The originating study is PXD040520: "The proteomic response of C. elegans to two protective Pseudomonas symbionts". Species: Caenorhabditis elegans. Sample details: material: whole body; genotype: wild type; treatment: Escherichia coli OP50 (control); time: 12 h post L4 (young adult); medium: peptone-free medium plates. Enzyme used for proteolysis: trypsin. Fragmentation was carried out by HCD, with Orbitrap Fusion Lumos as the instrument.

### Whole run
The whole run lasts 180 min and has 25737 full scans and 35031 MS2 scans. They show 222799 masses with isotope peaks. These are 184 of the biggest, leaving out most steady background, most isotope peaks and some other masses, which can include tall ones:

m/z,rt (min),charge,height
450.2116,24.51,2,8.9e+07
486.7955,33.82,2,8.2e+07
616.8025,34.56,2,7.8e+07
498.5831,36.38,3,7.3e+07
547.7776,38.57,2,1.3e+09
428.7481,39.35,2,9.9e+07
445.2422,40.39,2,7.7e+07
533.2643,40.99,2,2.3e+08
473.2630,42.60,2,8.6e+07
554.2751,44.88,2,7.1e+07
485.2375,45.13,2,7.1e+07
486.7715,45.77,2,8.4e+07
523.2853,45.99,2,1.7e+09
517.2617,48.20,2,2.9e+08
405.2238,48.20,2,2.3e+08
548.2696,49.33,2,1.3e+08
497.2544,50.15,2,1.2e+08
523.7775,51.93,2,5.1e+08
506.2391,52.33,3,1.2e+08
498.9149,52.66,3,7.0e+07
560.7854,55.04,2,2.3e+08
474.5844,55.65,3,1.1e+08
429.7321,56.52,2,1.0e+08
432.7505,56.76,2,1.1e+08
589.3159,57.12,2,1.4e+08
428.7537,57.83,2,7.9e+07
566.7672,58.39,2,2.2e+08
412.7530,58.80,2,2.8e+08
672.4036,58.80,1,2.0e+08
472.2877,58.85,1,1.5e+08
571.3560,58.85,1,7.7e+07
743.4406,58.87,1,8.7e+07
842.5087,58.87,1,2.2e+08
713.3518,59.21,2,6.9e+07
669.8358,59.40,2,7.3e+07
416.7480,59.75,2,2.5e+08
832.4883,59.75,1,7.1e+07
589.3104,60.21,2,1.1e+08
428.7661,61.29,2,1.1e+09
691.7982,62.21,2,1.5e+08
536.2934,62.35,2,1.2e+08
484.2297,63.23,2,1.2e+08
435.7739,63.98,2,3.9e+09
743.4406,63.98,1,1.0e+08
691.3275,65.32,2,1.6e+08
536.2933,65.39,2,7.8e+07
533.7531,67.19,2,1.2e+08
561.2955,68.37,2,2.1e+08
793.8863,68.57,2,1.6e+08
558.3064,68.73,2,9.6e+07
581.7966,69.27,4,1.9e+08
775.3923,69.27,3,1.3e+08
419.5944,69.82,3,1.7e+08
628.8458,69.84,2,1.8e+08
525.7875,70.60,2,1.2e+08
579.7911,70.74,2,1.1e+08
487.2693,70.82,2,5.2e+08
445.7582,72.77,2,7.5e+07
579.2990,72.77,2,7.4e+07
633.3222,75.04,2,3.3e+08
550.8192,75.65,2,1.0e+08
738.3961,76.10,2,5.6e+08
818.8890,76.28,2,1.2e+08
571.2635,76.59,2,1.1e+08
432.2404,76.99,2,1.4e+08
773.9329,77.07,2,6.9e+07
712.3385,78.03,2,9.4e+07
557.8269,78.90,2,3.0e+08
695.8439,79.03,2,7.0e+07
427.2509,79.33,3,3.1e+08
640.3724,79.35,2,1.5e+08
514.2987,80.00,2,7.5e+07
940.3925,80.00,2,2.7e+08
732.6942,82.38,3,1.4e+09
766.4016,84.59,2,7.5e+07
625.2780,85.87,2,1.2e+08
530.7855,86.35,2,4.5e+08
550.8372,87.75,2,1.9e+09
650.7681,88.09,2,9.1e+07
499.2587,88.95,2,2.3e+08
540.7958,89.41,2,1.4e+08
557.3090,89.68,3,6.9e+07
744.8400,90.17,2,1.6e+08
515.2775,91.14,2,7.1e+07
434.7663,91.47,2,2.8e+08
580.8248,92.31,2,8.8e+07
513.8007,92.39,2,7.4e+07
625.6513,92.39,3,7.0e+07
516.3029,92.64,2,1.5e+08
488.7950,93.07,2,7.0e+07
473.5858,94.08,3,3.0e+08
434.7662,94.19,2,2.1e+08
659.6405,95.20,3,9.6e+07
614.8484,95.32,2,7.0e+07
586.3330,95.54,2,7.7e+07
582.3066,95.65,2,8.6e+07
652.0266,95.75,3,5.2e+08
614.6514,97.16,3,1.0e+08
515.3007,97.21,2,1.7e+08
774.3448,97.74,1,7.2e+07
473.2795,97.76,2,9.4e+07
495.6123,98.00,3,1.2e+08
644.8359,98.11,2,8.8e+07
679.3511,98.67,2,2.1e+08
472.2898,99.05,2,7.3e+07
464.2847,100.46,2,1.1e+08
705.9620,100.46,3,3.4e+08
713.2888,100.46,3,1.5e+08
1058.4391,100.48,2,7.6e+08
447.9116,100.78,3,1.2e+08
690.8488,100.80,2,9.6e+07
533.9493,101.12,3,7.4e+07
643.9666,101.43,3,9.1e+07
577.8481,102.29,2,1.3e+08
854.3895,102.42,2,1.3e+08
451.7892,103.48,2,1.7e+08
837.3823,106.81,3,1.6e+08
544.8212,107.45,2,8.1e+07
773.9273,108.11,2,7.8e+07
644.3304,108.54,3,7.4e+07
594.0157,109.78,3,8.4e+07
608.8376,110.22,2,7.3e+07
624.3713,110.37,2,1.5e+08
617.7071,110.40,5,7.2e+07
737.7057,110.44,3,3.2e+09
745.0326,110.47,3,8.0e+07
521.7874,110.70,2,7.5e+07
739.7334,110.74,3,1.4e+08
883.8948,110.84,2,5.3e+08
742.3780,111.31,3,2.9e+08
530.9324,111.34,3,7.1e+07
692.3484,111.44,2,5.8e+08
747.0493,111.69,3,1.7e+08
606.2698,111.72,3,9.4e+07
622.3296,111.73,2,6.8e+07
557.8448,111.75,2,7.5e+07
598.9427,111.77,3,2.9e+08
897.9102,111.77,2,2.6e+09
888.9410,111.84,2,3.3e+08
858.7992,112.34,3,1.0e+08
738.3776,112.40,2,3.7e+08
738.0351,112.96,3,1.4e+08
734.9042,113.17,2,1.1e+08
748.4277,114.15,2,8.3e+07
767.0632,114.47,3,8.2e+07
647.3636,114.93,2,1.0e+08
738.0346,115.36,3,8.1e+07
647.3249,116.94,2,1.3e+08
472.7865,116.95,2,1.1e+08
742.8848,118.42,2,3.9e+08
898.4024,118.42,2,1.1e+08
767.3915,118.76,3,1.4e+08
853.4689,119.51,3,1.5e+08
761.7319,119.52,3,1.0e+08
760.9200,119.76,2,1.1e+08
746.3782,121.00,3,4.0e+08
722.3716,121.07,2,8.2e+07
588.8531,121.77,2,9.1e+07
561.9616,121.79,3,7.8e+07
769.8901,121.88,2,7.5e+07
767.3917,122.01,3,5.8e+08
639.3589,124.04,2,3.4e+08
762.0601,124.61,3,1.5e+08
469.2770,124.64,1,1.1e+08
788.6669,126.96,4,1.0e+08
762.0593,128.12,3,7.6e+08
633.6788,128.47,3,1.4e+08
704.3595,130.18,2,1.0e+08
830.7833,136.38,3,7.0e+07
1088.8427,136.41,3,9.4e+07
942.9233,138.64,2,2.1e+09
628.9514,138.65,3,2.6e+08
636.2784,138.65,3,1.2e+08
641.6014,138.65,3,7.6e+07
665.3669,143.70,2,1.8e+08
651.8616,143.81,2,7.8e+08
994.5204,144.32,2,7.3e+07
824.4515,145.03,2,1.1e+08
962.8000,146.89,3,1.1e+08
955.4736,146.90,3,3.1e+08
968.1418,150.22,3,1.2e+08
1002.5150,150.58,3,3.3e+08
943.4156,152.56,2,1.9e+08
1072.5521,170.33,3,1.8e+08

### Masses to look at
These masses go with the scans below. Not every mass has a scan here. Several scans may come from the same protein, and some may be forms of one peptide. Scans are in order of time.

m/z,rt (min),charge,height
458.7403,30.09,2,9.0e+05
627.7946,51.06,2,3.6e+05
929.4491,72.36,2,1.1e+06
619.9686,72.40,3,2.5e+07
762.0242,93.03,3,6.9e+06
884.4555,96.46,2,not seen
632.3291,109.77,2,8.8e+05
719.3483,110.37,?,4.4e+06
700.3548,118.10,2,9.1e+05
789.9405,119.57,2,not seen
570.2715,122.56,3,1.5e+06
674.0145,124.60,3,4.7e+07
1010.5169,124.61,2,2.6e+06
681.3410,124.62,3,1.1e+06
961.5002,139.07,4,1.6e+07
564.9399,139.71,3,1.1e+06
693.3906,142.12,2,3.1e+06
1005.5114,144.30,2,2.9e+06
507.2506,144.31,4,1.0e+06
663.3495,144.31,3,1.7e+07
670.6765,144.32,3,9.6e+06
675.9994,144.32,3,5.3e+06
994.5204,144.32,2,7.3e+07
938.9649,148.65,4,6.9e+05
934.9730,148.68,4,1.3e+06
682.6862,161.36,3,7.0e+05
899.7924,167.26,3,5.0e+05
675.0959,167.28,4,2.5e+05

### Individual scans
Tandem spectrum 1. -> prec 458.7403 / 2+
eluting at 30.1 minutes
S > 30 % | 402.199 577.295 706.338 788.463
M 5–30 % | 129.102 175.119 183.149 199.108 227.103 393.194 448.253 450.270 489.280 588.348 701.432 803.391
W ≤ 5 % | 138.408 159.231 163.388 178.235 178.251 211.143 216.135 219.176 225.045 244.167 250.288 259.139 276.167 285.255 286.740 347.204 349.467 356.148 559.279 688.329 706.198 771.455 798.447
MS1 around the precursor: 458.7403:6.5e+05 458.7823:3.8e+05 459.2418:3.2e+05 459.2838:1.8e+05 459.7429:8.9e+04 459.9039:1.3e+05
Peptide call: LPEETATR
Conf.: 99%
Could also be: none found
Protein: Probable glycylpeptide N-tetradecanoyltransferase (nmt-1, P46548)
Fragment matches:
175.119  y1
183.149  a2
199.108  internal PE-CO
211.143  b2
227.103  internal PE
259.139  y2-NH3
276.167  y2
347.204  y3
356.148  internal PEE
393.194  y7-H2O++
402.199  y7++
448.253  y4
559.279  y5-H2O
577.295  y5
688.329  y6-H2O
706.338  y6
803.391  y7

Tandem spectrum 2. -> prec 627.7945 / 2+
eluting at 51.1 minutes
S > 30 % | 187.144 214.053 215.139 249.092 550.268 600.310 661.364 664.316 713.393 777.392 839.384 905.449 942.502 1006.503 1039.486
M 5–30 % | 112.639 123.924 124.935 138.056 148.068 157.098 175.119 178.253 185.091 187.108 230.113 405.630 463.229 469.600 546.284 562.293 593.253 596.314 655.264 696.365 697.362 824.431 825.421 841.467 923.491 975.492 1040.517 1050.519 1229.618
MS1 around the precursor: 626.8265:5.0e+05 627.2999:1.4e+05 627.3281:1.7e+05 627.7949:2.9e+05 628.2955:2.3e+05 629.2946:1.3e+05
Peptide call: TM(+15.99)TQLNIM(+15.99)DR
Conf.: 99%
Could also be: none found
Protein: 2-oxoisovalerate dehydrogenase subunit alpha, mitochondrial (bckd-1A, O45924)
Fragment matches:
175.119  y1
185.091  b2-CH4SO
249.092  b2
550.268  y4
600.310  y5-CH4SO
664.316  y5
713.393  y6-CH4SO
777.392  y6
905.449  y7
942.502  y8-CH4SO
1006.503  y8

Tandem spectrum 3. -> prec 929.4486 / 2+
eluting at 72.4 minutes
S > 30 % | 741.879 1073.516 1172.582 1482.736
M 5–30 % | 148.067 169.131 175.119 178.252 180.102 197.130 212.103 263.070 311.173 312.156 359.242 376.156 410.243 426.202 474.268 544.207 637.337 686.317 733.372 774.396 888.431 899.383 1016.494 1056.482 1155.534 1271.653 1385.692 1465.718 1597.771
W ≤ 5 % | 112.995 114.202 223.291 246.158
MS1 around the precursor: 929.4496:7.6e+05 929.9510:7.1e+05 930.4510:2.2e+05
Peptide call: IM(+15.99)DPNVVGQNHYDIAR
Conf.: 99%
Could also be: none found
Protein: ATP synthase subunit beta, mitochondrial (atp-2, P46561)
Fragment matches:
175.119  y1
197.130  b2-CH4SO
212.103  internal PN
246.158  y2
263.070  internal M(+15.99)D
311.173  internal PNV
312.156  b3-CH4SO
359.242  y3
376.156  b3
410.243  internal PNVV
426.202  internal DPNV
474.268  y4
637.337  y5
686.317  b6
733.372  y13-NH3++
741.879  y13++
774.396  y6
888.431  y7
1016.494  y8
1056.482  y9-NH3
1073.516  y9
1172.582  y10
1271.653  y11
1385.692  y12
1465.718  y13-NH3
1482.736  y13
1597.771  y14

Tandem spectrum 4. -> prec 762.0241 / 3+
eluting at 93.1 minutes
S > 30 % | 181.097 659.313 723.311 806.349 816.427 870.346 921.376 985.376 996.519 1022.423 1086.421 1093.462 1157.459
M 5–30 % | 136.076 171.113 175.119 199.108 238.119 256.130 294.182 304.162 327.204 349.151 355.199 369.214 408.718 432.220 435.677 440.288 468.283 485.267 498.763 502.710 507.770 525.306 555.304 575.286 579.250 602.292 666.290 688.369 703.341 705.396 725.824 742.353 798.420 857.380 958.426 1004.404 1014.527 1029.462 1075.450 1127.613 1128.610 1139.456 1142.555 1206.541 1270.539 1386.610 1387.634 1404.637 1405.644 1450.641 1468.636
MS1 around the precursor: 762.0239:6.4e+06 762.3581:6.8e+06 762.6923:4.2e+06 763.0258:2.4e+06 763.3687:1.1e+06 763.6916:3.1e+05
Peptide call: IPSAVGYQPTLATDM(+15.99)GSM(+15.99)QER
Conf.: 98%
Could also be: none found
Protein: ATP synthase subunit beta, mitochondrial (atp-2, P46561)
Fragment matches:
136.076  immonium Y
171.113  internal AV
175.119  y1
181.097  internal PT-H2O
199.108  internal PT
238.119  internal PSA-H2O
256.130  internal PSA
304.162  y2
349.151  internal GYQ
355.199  internal PSAV
369.214  b4
432.220  y3
435.677  y7++
440.288  a5
468.283  b5
525.306  b6
575.286  internal PSAVGY
602.292  y5-CH4SO
659.313  y6-CH4SO
666.290  y5
688.369  b7
723.311  y6
725.824  y13-H2O++
798.420  b8-H2O
806.349  y7-CH4SO
816.427  b8
870.346  y7
921.376  y8-CH4SO
958.426  y17++
985.376  y8
996.519  b10-H2O
1014.527  b10
1022.423  y9-CH4SO
1086.421  y9
1093.462  y10-CH4SO
1127.613  b11
1128.610  b11 13C
1139.456  y10-H2O
1157.459  y10
1206.541  y11-CH4SO
1270.539  y11
1404.637  y13-CH4SO
1405.644  y13-CH4SO 13C
1450.641  y13-H2O
1468.636  y13

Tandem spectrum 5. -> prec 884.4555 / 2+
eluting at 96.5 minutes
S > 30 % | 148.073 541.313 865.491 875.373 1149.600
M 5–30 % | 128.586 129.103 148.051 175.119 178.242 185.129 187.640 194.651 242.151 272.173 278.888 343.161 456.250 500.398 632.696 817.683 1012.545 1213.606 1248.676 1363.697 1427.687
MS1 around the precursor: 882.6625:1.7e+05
Peptide call: LAGVDVSNM(+15.99)PNIPTAPR
Conf.: 99%
Could also be: none found
Protein: Probable glycylpeptide N-tetradecanoyltransferase (nmt-1, P46548)
Fragment matches:
175.119  y1
185.129  b2
242.151  b3
272.173  y2
343.161  internal AGVD
456.250  b5
541.313  y5
865.491  y8
1149.600  y11-CH4SO
1213.606  y11
1248.676  y12-CH4SO
1363.697  y13-CH4SO
1427.687  y13

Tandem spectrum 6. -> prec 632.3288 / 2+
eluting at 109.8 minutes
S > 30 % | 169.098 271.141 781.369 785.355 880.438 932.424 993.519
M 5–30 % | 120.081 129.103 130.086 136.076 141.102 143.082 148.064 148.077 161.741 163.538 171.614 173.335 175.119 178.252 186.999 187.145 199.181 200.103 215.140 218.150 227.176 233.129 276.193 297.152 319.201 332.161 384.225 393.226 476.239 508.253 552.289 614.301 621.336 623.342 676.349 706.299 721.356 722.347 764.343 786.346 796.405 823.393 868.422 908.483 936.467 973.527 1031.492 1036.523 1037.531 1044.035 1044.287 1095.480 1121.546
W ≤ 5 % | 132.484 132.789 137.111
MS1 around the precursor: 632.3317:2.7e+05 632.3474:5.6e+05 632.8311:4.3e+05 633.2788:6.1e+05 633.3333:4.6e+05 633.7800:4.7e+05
Peptide call: AAQLVC(+57.02)IDAFR
Conf.: 99%
Could also be: none found
Protein: Protein SDA1 homolog (pro-3, Q9NEU2)
Fragment matches:
120.081  immonium F
143.082  b2
175.119  y1
271.141  b3
384.225  b4
393.226  y3
508.253  y4
552.289  y9-H2O++
621.336  y5
764.343  y6-NH3
781.369  y6
880.438  y7
993.519  y8

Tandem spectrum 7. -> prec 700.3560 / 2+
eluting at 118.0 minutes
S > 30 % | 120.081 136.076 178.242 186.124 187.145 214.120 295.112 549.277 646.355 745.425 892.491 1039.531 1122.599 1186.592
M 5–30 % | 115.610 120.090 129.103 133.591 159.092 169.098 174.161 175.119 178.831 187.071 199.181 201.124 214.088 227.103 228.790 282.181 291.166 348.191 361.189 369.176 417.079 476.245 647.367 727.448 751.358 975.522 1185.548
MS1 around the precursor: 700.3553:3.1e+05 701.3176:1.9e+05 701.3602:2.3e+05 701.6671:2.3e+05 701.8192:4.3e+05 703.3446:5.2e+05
Peptide call: NVFM(+15.99)FVGLQGSGK
Conf.: 99%
Could also be: none found
Protein: Signal recognition particle 54 kDa protein (CELE_F21D5.7, G5EE80)
Fragment matches:
120.081  immonium F
129.103  y1-H2O
186.124  a2
214.120  b2
291.166  y3
295.112  internal FM(+15.99)
348.191  y4
361.189  b3
476.245  y5
646.355  y7
745.425  y8
892.491  y9
1039.531  y10
1122.599  y11-CH4SO
1186.592  y11

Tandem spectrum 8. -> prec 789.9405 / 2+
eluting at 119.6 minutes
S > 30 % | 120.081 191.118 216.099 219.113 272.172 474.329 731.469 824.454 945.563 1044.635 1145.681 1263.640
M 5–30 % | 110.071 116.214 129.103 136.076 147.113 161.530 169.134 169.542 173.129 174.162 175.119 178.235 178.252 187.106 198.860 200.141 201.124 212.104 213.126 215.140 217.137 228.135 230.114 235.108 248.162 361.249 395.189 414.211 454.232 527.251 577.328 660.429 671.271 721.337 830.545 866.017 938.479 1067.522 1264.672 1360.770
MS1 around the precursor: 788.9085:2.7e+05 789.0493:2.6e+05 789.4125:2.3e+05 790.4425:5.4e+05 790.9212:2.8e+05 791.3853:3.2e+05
Peptide call: AFSQTVDVASVIITK
Conf.: 99%
Could also be: none found
Protein: Signal recognition particle 54 kDa protein (CELE_F21D5.7, G5EE80)
Fragment matches:
120.081  immonium F
129.103  y1-H2O
147.113  y1
173.129  internal TV-CO
191.118  a2
201.124  internal TV
212.104  internal QT-H2O
215.140  internal IT
216.099  internal SQ
219.113  b2
230.114  internal QT
235.108  internal FS
248.162  y2
361.249  y3
474.329  y4
660.429  y6
731.469  y7
830.545  y8
945.563  y9
1044.635  y10
1145.681  y11
1360.770  y13

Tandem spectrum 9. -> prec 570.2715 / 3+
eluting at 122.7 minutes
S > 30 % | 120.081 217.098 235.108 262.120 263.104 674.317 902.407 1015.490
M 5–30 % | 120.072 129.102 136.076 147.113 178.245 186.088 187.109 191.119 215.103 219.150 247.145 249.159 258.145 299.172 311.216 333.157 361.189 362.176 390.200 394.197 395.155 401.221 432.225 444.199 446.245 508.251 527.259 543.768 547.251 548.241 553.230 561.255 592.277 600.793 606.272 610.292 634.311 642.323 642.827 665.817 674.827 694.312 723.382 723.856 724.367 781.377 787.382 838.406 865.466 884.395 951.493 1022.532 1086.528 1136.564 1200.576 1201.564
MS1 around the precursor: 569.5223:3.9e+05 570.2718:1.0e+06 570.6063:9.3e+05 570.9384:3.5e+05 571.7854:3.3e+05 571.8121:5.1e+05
Peptide call: FDVFNALDLM(+15.99)HNEK
Conf.: 99%
Could also be: none found
Protein: Probable glycylpeptide N-tetradecanoyltransferase (nmt-1, P46548)
Fragment matches:
120.081  immonium F
129.102  y1-H2O
147.113  y1
186.088  internal NA
187.109  internal DV-CO
215.103  internal DV
219.150  internal VF-CO
235.108  a2
247.145  internal VF
258.145  y2-H2O
262.120  internal FN
263.104  b2
299.172  internal NAL
333.157  internal FNA
361.189  internal VFN
362.176  b3
390.200  y3
394.197  y6++
432.225  internal VFNA
446.245  internal FNAL
508.251  y8++
527.259  y4
543.768  y9++
592.277  y10-NH3++
600.793  y10++
610.292  y5-CH4SO
642.323  y11-CH4SO++
642.827  y11-CH4SO++ 13C
665.817  y11-NH3++
674.317  y11++
723.382  y6-CH4SO
723.856  y12++
781.377  y13++
787.382  y6
838.406  y7-CH4SO
884.395  y7-H2O
902.407  y7
951.493  y8-CH4SO
1015.490  y8
1022.532  y9-CH4SO
1086.528  y9
1200.576  y10

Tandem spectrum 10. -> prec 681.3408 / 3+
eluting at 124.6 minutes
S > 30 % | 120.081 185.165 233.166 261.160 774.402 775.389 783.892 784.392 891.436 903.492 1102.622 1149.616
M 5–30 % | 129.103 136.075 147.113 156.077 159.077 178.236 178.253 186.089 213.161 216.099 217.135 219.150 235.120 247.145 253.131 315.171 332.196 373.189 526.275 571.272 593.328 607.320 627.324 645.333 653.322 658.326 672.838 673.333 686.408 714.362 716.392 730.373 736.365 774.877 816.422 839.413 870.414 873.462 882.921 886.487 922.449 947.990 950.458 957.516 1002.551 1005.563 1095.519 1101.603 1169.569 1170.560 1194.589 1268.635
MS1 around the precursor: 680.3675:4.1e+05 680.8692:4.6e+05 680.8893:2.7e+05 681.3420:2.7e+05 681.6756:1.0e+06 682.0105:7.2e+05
Peptide call: FLSQPFQVAEVFTGHQGK with a sodium ion in place of a proton (+21.982 Da) (unlocalised)
Conf.: 90%
Could also be: none found
Protein: ATP synthase subunit beta, mitochondrial (atp-2, P46561)
Fragment matches:
120.081  immonium F
129.103  y1-H2O
147.113  y1
159.077  internal TG
186.089  internal QG
216.099  internal SQ
219.150  internal VF-CO
233.166  a2
247.145  internal VF
261.160  b2
315.171  y3-NH3
332.196  y3
373.189  internal QPF
526.275  y5
627.324  y6
653.322  y12-NH3++
774.402  y7
774.877  y14-H2O++
775.389  y14-NH3++
783.892  y14++
784.392  y14++ 13C
839.413  y15-NH3++
873.462  y8
882.921  y16-NH3++
891.436  y16++
947.990  y17++
1095.519  y10
1169.569  b10
1194.589  y11
1268.635  b11

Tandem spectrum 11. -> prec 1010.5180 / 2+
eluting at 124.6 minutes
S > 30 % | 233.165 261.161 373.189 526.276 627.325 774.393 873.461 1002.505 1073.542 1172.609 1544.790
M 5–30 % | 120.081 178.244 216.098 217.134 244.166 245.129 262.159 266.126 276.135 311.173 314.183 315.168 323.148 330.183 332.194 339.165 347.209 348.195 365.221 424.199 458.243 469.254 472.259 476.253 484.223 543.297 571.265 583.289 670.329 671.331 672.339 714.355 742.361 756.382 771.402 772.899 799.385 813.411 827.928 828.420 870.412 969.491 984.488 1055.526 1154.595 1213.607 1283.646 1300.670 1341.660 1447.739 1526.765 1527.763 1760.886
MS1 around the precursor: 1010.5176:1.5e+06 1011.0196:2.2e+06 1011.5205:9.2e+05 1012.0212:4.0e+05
Against scan 10, this peptide measures about 21.98 Da lighter. The peaks in common include scan 10's b2, y3, y5, y6, y7 and y8. Moved by the same mass, divided by the ion's charge: that scan's y10 to 1073.542, y11 to 1172.609, y14++ to 772.899.
Peptide call: FLSQPFQVAEVFTGHQGK
Conf.: 99%
Could also be: none found
Protein: ATP synthase subunit beta, mitochondrial (atp-2, P46561)
Fragment matches:
120.081  immonium F
216.098  internal SQ
217.134  internal PF-CO
233.165  a2
245.129  internal PF
261.161  b2
266.126  internal HQ
276.135  internal FQ
314.183  y3-H2O
315.168  y3-NH3
323.148  internal GHQ
330.183  b3-H2O
332.194  y3
348.195  b3
373.189  internal QPF
424.199  internal TGHQ
458.243  b4-H2O
469.254  y4
472.259  internal PFQV
476.253  b4
526.276  y5
543.297  internal PFQVA
627.325  y6
672.339  internal PFQVAE
756.382  y7-H2O
772.899  y14++
774.393  y7
827.928  y15-H2O++
828.420  y15-NH3++
873.461  y8
984.488  y9-H2O
1002.505  y9
1055.526  y10-H2O
1073.542  y10
1154.595  y11-H2O
1172.609  y11
1283.646  y12-NH3
1300.670  y12
1447.739  y13
1527.763  y14-NH3
1544.790  y14

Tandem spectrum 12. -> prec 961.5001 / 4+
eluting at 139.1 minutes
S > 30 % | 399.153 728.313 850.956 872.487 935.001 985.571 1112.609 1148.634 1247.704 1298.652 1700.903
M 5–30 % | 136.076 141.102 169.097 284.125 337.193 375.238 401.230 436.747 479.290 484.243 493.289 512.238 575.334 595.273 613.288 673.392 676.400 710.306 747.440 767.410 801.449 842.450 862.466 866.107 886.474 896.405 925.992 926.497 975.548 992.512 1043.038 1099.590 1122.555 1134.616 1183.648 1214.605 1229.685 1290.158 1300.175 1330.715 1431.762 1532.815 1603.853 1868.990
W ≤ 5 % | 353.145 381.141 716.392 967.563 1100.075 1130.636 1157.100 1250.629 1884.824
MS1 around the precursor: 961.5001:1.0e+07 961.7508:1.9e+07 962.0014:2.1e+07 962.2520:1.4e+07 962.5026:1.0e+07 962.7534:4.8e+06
Peptide call: KGSITSVQAIYVPADDLTDPAPATTFAHLDATTVLSR
Conf.: 99%
Could also be: none found
Protein: ATP synthase subunit beta, mitochondrial (atp-2, P46561)
Fragment matches:
136.076  immonium Y
169.097  b2-NH3
284.125  internal PAD
375.238  y3
399.153  internal PADD
401.230  b8++
436.747  b9++
493.289  b10++
512.238  internal PADDL
613.288  internal PADDLT
673.392  b7
676.400  y6
716.392  y13++
747.440  y7
801.449  b8
842.450  y16-NH3++
850.956  y16++
862.466  y8
866.107  y25+++
872.487  b9
886.474  y17++
925.992  y18-H2O++
926.497  y18-H2O++ 13C
935.001  y18++
967.563  b10-H2O
975.548  y9
985.571  b10
992.512  y19++
1043.038  y20++
1099.590  y21++
1112.609  y10
1130.636  b11-H2O
1148.634  b11
1157.100  y22++
1183.648  y11
1214.605  y23++
1229.685  b12-H2O
1247.704  b12
1298.652  y25++
1330.715  y12
1431.762  y13
1532.815  y14
1603.853  y15
1700.903  y16
1868.990  y18

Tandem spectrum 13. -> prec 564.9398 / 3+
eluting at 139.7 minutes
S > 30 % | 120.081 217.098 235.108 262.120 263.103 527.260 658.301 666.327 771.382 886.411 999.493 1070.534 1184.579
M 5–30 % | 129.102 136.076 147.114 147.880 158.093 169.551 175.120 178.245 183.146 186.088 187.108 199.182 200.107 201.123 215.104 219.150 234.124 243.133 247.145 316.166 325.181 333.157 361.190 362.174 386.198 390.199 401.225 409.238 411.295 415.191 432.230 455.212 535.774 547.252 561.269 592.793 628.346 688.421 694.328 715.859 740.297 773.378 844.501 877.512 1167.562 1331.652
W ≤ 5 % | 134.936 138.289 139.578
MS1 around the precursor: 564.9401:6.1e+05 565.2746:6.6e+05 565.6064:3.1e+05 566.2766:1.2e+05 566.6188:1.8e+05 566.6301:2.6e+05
Compared with scan 9, the neutral mass is about 16.00 Da lighter. The peaks in common include scan 9's b2, b3, y1, y3 and y4. Moved by the same mass, divided by the ion's charge: that scan's y6 to 771.382, y6++ to 386.198, y7 to 886.411, y8 to 999.493, y9 to 1070.534.
Peptide call: FDVFNALDLMHNEK
Conf.: 99%
Could also be: none found
Protein: Probable glycylpeptide N-tetradecanoyltransferase (nmt-1, P46548)
Fragment matches:
120.081  immonium F
129.102  y1-H2O
147.114  y1
158.093  internal NA-CO
186.088  internal NA
187.108  internal DV-CO
215.104  internal DV
219.150  internal VF-CO
234.124  internal FN-CO
235.108  a2
247.145  internal VF
262.120  internal FN
263.103  b2
333.157  internal FNA
361.190  internal VFN
362.174  b3
386.198  y6++
390.199  y3
527.260  y4
535.774  y9++
592.793  y10++
658.301  y5
666.327  y11++
694.328  b6
715.859  y12++
771.382  y6
773.378  y13++
886.411  y7
999.493  y8
1070.534  y9
1167.562  y10-NH3
1184.579  y10
1331.652  y11

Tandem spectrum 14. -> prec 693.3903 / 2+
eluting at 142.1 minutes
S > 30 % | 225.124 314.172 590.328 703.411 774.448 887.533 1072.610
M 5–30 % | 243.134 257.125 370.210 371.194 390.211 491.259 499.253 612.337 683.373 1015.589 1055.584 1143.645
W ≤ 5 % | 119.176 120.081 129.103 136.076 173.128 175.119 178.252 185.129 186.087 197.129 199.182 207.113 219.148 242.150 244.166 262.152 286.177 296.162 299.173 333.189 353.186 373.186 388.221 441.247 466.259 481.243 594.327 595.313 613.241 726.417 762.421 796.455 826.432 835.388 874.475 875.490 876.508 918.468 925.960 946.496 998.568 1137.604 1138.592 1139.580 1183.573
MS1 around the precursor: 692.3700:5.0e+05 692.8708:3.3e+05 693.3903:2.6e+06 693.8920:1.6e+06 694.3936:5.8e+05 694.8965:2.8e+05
Peptide call: (+42.01)-SLAGQIAIVTGASR
Conf.: 99%
Could also be: none found
Protein: Dehydrogenase/reductase SDR family member 1 (dhs-9, Q9N538)
Fragment matches:
175.119  y1
185.129  internal LA
186.087  internal GQ
225.124  b2-H2O
242.150  internal QI
243.134  b2
257.125  internal AGQ
262.152  y2
286.177  a3
296.162  b3-H2O
299.173  internal GQI
314.172  b3
333.189  y3
353.186  b4-H2O
370.210  internal LAGQ
371.194  b4
373.186  y4-NH3
390.211  y4
481.243  b5-H2O
491.259  y5
499.253  b5
590.328  y6
594.327  b6-H2O
595.313  b6-NH3
612.337  b6
683.373  b7
703.411  y7
774.448  y8
796.455  b8
887.533  y9
998.568  y10-NH3
1015.589  y10
1055.584  y11-NH3
1072.610  y11
1143.645  y12

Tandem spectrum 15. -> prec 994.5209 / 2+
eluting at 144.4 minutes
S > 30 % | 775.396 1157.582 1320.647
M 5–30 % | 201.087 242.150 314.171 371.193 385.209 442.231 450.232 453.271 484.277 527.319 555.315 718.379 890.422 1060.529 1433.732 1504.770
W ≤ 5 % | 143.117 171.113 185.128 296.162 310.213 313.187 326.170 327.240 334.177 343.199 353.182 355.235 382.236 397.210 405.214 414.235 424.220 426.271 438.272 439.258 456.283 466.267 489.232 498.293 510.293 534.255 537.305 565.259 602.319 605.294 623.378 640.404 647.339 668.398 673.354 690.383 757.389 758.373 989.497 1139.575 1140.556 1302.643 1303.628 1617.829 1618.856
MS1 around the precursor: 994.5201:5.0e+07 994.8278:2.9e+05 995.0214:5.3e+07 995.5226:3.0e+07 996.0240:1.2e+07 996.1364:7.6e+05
Peptide call: GIAELAIYPAVDPLDSTSR
Conf.: 99%
Could also be: none found
Protein: ATP synthase subunit beta, mitochondrial (atp-2, P46561)
Fragment matches:
143.117  a2
171.113  b2
185.128  internal IA
201.087  internal AE
242.150  b3
296.162  internal IAE-H2O
314.171  internal IAE
326.170  internal DPL
343.199  a4
353.182  b4-H2O
371.193  b4
385.209  internal AELA
450.232  y4
456.283  a5
466.267  b5-H2O
484.277  b5
527.319  a6
537.305  b6-H2O
555.315  b6
565.259  y5
640.404  a7
668.398  b7
757.389  y7-H2O
758.373  y7-NH3
775.396  y7
890.422  y8
989.497  y9
1060.529  y10
1139.575  y11-H2O
1140.556  y11-NH3
1157.582  y11
1302.643  y12-H2O
1303.628  y12-NH3
1320.647  y12
1433.732  y13
1504.770  y14

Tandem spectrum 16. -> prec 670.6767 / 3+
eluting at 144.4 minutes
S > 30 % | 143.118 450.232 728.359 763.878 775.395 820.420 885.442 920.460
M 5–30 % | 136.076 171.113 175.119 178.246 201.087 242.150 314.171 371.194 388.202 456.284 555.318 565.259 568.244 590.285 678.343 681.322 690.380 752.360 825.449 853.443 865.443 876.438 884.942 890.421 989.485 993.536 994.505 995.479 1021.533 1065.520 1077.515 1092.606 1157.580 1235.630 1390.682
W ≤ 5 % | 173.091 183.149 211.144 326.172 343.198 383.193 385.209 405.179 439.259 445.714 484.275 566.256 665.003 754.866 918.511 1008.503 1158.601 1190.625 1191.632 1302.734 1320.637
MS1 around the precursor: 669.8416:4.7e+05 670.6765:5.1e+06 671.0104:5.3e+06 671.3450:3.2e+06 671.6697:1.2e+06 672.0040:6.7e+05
Peptide call: none found

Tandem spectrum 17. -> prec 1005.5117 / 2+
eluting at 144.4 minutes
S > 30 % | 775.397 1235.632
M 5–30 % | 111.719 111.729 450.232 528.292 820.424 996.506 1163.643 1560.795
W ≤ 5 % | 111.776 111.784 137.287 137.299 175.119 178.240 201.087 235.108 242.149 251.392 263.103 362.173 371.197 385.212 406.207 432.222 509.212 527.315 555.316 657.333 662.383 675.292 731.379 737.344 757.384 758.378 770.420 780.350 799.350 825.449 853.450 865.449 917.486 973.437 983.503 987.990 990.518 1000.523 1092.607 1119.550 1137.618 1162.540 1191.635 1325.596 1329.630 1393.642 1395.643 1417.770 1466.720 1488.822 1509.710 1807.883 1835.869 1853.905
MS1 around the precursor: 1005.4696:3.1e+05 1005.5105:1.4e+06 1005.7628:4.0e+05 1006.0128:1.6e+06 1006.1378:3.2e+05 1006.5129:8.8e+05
Peptide call: GIAELAIYPAVDPLDSTSR with a sodium ion in place of a proton (+21.982 Da) (unlocalised)
Conf.: 40%
Could also be: something unlisted (prob. 60%)
Protein: ATP synthase subunit beta, mitochondrial (atp-2, P46561), if the peptide is right
Fragment matches:
175.119  y1
201.087  internal AE
242.149  b3
371.197  b4
385.212  internal AELA
432.222  y4-H2O
450.232  y4
555.316  b6
757.384  y7-H2O
758.378  y7-NH3
775.397  y7
820.424  y15++
996.506  precursor-H2O++
1162.540  y11-NH3
1235.632  b12
1325.596  y12-NH3
1509.710  y14-NH3
1560.795  b15

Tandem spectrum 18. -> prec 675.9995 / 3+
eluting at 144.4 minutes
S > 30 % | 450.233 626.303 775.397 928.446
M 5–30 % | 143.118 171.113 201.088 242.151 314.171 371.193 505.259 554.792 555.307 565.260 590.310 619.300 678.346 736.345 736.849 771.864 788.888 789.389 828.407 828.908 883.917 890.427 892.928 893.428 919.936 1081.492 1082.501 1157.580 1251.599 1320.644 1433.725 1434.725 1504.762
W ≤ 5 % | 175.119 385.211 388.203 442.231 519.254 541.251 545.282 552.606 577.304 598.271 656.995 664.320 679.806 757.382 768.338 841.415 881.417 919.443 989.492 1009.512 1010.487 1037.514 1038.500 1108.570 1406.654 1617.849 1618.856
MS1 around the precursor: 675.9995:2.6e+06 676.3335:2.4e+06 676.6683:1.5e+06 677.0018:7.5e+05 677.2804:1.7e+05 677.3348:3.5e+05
Peptide call: not identified

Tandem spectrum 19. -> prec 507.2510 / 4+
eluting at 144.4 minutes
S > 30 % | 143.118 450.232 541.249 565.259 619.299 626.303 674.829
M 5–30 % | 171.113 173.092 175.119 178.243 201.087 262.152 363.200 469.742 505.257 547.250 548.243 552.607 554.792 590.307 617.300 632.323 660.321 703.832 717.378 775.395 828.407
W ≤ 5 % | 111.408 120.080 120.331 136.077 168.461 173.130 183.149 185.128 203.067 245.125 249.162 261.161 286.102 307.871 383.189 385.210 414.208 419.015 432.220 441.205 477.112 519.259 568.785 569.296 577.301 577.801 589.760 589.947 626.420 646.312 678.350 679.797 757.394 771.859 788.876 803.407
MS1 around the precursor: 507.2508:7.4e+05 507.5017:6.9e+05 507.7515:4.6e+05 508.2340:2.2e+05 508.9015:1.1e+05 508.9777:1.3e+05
Compared with scan 15, this peptide measures about 37.95 Da heavier. Shared peaks include scan 15's b2, y4, y5 and y7.
Peptide call: GIAELAIYPAVDPLDSTSR, carrying a calcium ion in place of two protons (+37.947 Da) at an undetermined site
Conf.: 90%
Could also be: none found
Protein: ATP synthase subunit beta, mitochondrial (atp-2, P46561)
Fragment matches:
136.077  immonium Y
143.118  a2
171.113  b2
175.119  y1
245.125  y2-NH3
262.152  y2
363.200  y3
385.210  internal AELA
432.220  y4-H2O
450.232  y4
547.250  y5-H2O
565.259  y5
589.760  y11-NH3++
678.350  y6
679.797  y12++
757.394  y7-H2O
771.859  y14++
775.395  y7
828.407  y15++

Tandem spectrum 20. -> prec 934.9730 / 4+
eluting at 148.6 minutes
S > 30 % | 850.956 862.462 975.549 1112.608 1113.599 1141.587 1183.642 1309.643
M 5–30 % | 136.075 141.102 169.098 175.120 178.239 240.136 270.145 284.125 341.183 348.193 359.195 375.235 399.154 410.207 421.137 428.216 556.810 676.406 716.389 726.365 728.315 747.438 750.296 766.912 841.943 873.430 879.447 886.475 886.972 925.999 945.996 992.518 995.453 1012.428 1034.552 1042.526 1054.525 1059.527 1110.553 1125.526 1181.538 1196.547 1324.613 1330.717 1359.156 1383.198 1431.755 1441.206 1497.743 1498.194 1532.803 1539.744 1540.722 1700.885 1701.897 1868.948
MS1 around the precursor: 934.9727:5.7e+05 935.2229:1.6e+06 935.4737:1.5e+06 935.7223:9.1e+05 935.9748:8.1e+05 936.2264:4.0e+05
Peptide call: GSITSVQAIYVPADDLTDPAPATTFAHLDATTVLSR with a sodium ion in place of a proton (+21.982 Da); the site is not settled
Conf.: 40%
Could also be: something unlisted (prob. 60%)
Protein: ATP synthase subunit beta, mitochondrial (atp-2, P46561), if the peptide is right
Fragment matches:
136.075  immonium Y
141.102  internal PA-CO
169.098  internal PA
175.120  y1
240.136  b3-H2O
270.145  internal PAT
284.125  internal PAD
341.183  b4-H2O
348.193  internal AIY
359.195  b4
375.235  y3
399.154  internal PADD
428.216  b5-H2O
556.810  y10++
676.406  y6
716.389  y13++
747.438  y7
766.912  y14++
841.943  y16-H2O++
850.956  y16++
862.462  y8
873.430  y25+++
886.475  y17++
886.972  y17++ 13C
925.999  y18-H2O++
975.549  y9
1110.553  y21++
1112.608  y10
1183.642  y11
1309.643  y25++
1330.717  y12
1359.156  y26++
1431.755  y13
1532.803  y14
1700.885  y16
1701.897  y16 13C
1868.948  precursor++

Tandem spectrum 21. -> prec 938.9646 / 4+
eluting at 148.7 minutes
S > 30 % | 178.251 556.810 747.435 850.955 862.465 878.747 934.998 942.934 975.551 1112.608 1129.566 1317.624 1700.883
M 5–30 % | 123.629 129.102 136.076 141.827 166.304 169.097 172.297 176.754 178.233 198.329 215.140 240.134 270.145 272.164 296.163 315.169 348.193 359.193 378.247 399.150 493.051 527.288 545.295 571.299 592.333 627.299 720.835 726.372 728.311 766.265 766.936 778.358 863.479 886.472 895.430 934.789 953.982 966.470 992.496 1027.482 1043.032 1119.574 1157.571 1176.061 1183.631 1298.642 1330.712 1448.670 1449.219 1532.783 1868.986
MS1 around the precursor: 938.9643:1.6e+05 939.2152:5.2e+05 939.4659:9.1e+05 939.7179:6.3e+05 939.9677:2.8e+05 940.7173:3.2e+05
Compared with scan 12, this peptide measures about 90.14 Da lighter. The peaks in common include that scan's y14, y16, y16++, y17++, y18, y18++, y19++ and y20++.
Peptide call: GSITSVQAIYVPADDLTDPAPATTFAHLDATTVLSR and a calcium ion in place of two protons (+37.947 Da), position not fixed by the fragments
Conf.: 90%
Could also be: none found
Protein: ATP synthase subunit beta, mitochondrial (atp-2, P46561)
Fragment matches:
136.076  immonium Y
169.097  internal PA
215.140  internal IT
240.134  b3-H2O
270.145  internal PAT
348.193  internal AIY
359.193  b4
527.288  b6-H2O
545.295  b6
556.810  y10++
592.333  y11++
726.372  b8-H2O
747.435  y7
850.955  y16++
862.465  y8
878.747  y25+++
886.472  y17++
934.998  y18++
975.551  y9
992.496  y19++
1027.482  y29+++
1043.032  y20++
1112.608  y10
1176.061  y22++
1183.631  y11
1317.624  y25++
1330.712  y12
1448.670  y27++
1532.783  y14
1700.883  y16
1868.986  y18

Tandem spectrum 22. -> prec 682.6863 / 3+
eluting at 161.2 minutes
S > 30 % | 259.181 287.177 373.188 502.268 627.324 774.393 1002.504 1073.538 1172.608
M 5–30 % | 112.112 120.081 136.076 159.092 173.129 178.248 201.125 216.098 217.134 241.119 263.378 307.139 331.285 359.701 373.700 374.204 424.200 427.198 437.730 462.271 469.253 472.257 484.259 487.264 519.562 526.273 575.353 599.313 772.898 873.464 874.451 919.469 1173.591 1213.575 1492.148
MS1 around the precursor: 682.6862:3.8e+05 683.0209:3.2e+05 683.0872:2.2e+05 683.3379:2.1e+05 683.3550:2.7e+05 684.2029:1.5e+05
Against scan 11, this peptide measures about 26.02 Da heavier. Recurring here: that scan's y5, y6, y7, y8, y9, y10, y11 and y14++. Moved by the same mass: that scan's b2 to 287.177, b3 to 374.204, b4 to 502.268.
Peptide call: (+26.02)-FLSQPFQVAEVFTGHQGK
Conf.: 85%
Could also be: something unlisted (prob. 15%)
Protein: ATP synthase subunit beta, mitochondrial (atp-2, P46561)
Fragment matches:
120.081  immonium F
173.129  internal LS-CO
201.125  internal LS
216.098  internal SQ
259.181  a2
287.177  b2
373.188  internal QPF
374.204  b3
469.253  y4
472.257  internal PFQV
484.259  b4-H2O
502.268  b4
526.273  y5
599.313  b5
627.324  y6
772.898  y14++
774.393  y7
873.464  y8
874.451  b7
1002.504  y9
1073.538  y10
1172.608  y11
1173.591  b10

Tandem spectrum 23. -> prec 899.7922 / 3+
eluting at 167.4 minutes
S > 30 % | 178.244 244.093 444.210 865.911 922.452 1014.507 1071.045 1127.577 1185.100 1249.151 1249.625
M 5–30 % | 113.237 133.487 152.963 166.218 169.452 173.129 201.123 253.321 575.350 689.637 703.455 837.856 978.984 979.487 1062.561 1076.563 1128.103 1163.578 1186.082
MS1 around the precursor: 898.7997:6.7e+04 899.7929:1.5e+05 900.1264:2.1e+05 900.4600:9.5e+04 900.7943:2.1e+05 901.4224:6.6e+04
Peptide call: SLQDIIAILGMDELSEEDKLTVSR with a sodium ion in place of a proton (+21.982 Da) (unlocalised)
Conf.: 90%
Could also be: none found
Protein: ATP synthase subunit beta, mitochondrial (atp-2, P46561)
Fragment matches:
173.129  a2
201.123  b2
244.093  internal QD
444.210  b4
575.350  y5
703.455  y6
865.911  y15++
922.452  y16++
978.984  y17++
979.487  y17++ 13C
1014.507  y18++
1071.045  y19++
1076.563  y9
1127.577  y20++
1163.578  y10
1185.100  y21++
1249.151  y22++

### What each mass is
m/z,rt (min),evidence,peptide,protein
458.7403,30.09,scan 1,LPEETATR,nmt-1
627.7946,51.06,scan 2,TM(+15.99)TQLNIM(+15.99)DR,bckd-1A
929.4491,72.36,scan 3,IM(+15.99)DPNVVGQNHYDIAR,atp-2
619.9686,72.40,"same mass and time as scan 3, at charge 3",IM(+15.99)DPNVVGQNHYDIAR,atp-2
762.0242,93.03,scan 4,IPSAVGYQPTLATDM(+15.99)GSM(+15.99)QER,atp-2
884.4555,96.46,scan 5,LAGVDVSNM(+15.99)PNIPTAPR,nmt-1
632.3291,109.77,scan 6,AAQLVC(+57.02)IDAFR,pro-3
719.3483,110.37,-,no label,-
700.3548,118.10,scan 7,NVFM(+15.99)FVGLQGSGK,Signal recognition particle 54 kDa protein (G5EE80)
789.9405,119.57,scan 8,AFSQTVDVASVIITK,Signal recognition particle 54 kDa protein (G5EE80)
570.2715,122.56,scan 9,FDVFNALDLM(+15.99)HNEK,nmt-1
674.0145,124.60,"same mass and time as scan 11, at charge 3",FLSQPFQVAEVFTGHQGK,atp-2
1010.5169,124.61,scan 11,FLSQPFQVAEVFTGHQGK,atp-2
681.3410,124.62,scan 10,"FLSQPFQVAEVFTGHQGK plus a sodium ion in place of a proton (+21.982 Da), site not determined",atp-2
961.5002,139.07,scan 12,KGSITSVQAIYVPADDLTDPAPATTFAHLDATTVLSR,atp-2
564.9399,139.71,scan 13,FDVFNALDLMHNEK,nmt-1
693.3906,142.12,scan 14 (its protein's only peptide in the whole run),(+42.01)-SLAGQIAIVTGASR,dhs-9 (rests on one peptide)
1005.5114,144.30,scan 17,"GIAELAIYPAVDPLDSTSR, carrying a sodium ion in place of a proton (+21.982 Da) at an undetermined site (only a guess)","atp-2, if the peptide is right"
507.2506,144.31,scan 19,GIAELAIYPAVDPLDSTSR with a calcium ion in place of two protons (+37.947 Da) (unlocalised),atp-2
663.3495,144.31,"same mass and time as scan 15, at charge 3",GIAELAIYPAVDPLDSTSR,atp-2
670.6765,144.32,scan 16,no label,-
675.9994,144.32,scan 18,no label,-
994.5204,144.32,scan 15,GIAELAIYPAVDPLDSTSR,atp-2
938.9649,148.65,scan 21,GSITSVQAIYVPADDLTDPAPATTFAHLDATTVLSR with a calcium ion in place of two protons (+37.947 Da); the site is not settled,atp-2
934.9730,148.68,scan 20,GSITSVQAIYVPADDLTDPAPATTFAHLDATTVLSR + a sodium ion in place of a proton (+21.982 Da) (site open) (only a guess),"atp-2, if the peptide is right"
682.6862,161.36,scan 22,(+26.02)-FLSQPFQVAEVFTGHQGK,atp-2
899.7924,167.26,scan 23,SLQDIIAILGMDELSEEDKLTVSR + a sodium ion in place of a proton (+21.982 Da) (site open),atp-2
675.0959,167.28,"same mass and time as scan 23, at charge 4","SLQDIIAILGMDELSEEDKLTVSR and a sodium ion in place of a proton (+21.982 Da), position not fixed by the fragments",atp-2

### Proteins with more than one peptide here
- Scans 1, 5, 9 and 13: 3 peptides of Probable glycylpeptide N-tetradecanoyltransferase (nmt-1, P46548). These scans cover residues 40-56, 282-289 and 401-414 of its 450 residues.
- Scans 3, 4, 10, 11, 12, 15, 19, 21, 22 and 23: 7 peptides of ATP synthase subunit beta, mitochondrial (atp-2, P46561). These scans cover residues 334-354, 360-431, 442-465 and 472-489 of its 538 residues. Scans 17 and 20 may belong here too.
- Scans 7 and 8: 2 peptides of Signal recognition particle 54 kDa protein (CELE_F21D5.7, G5EE80). These scans cover residues 102-114 and 235-249 of its 496 residues.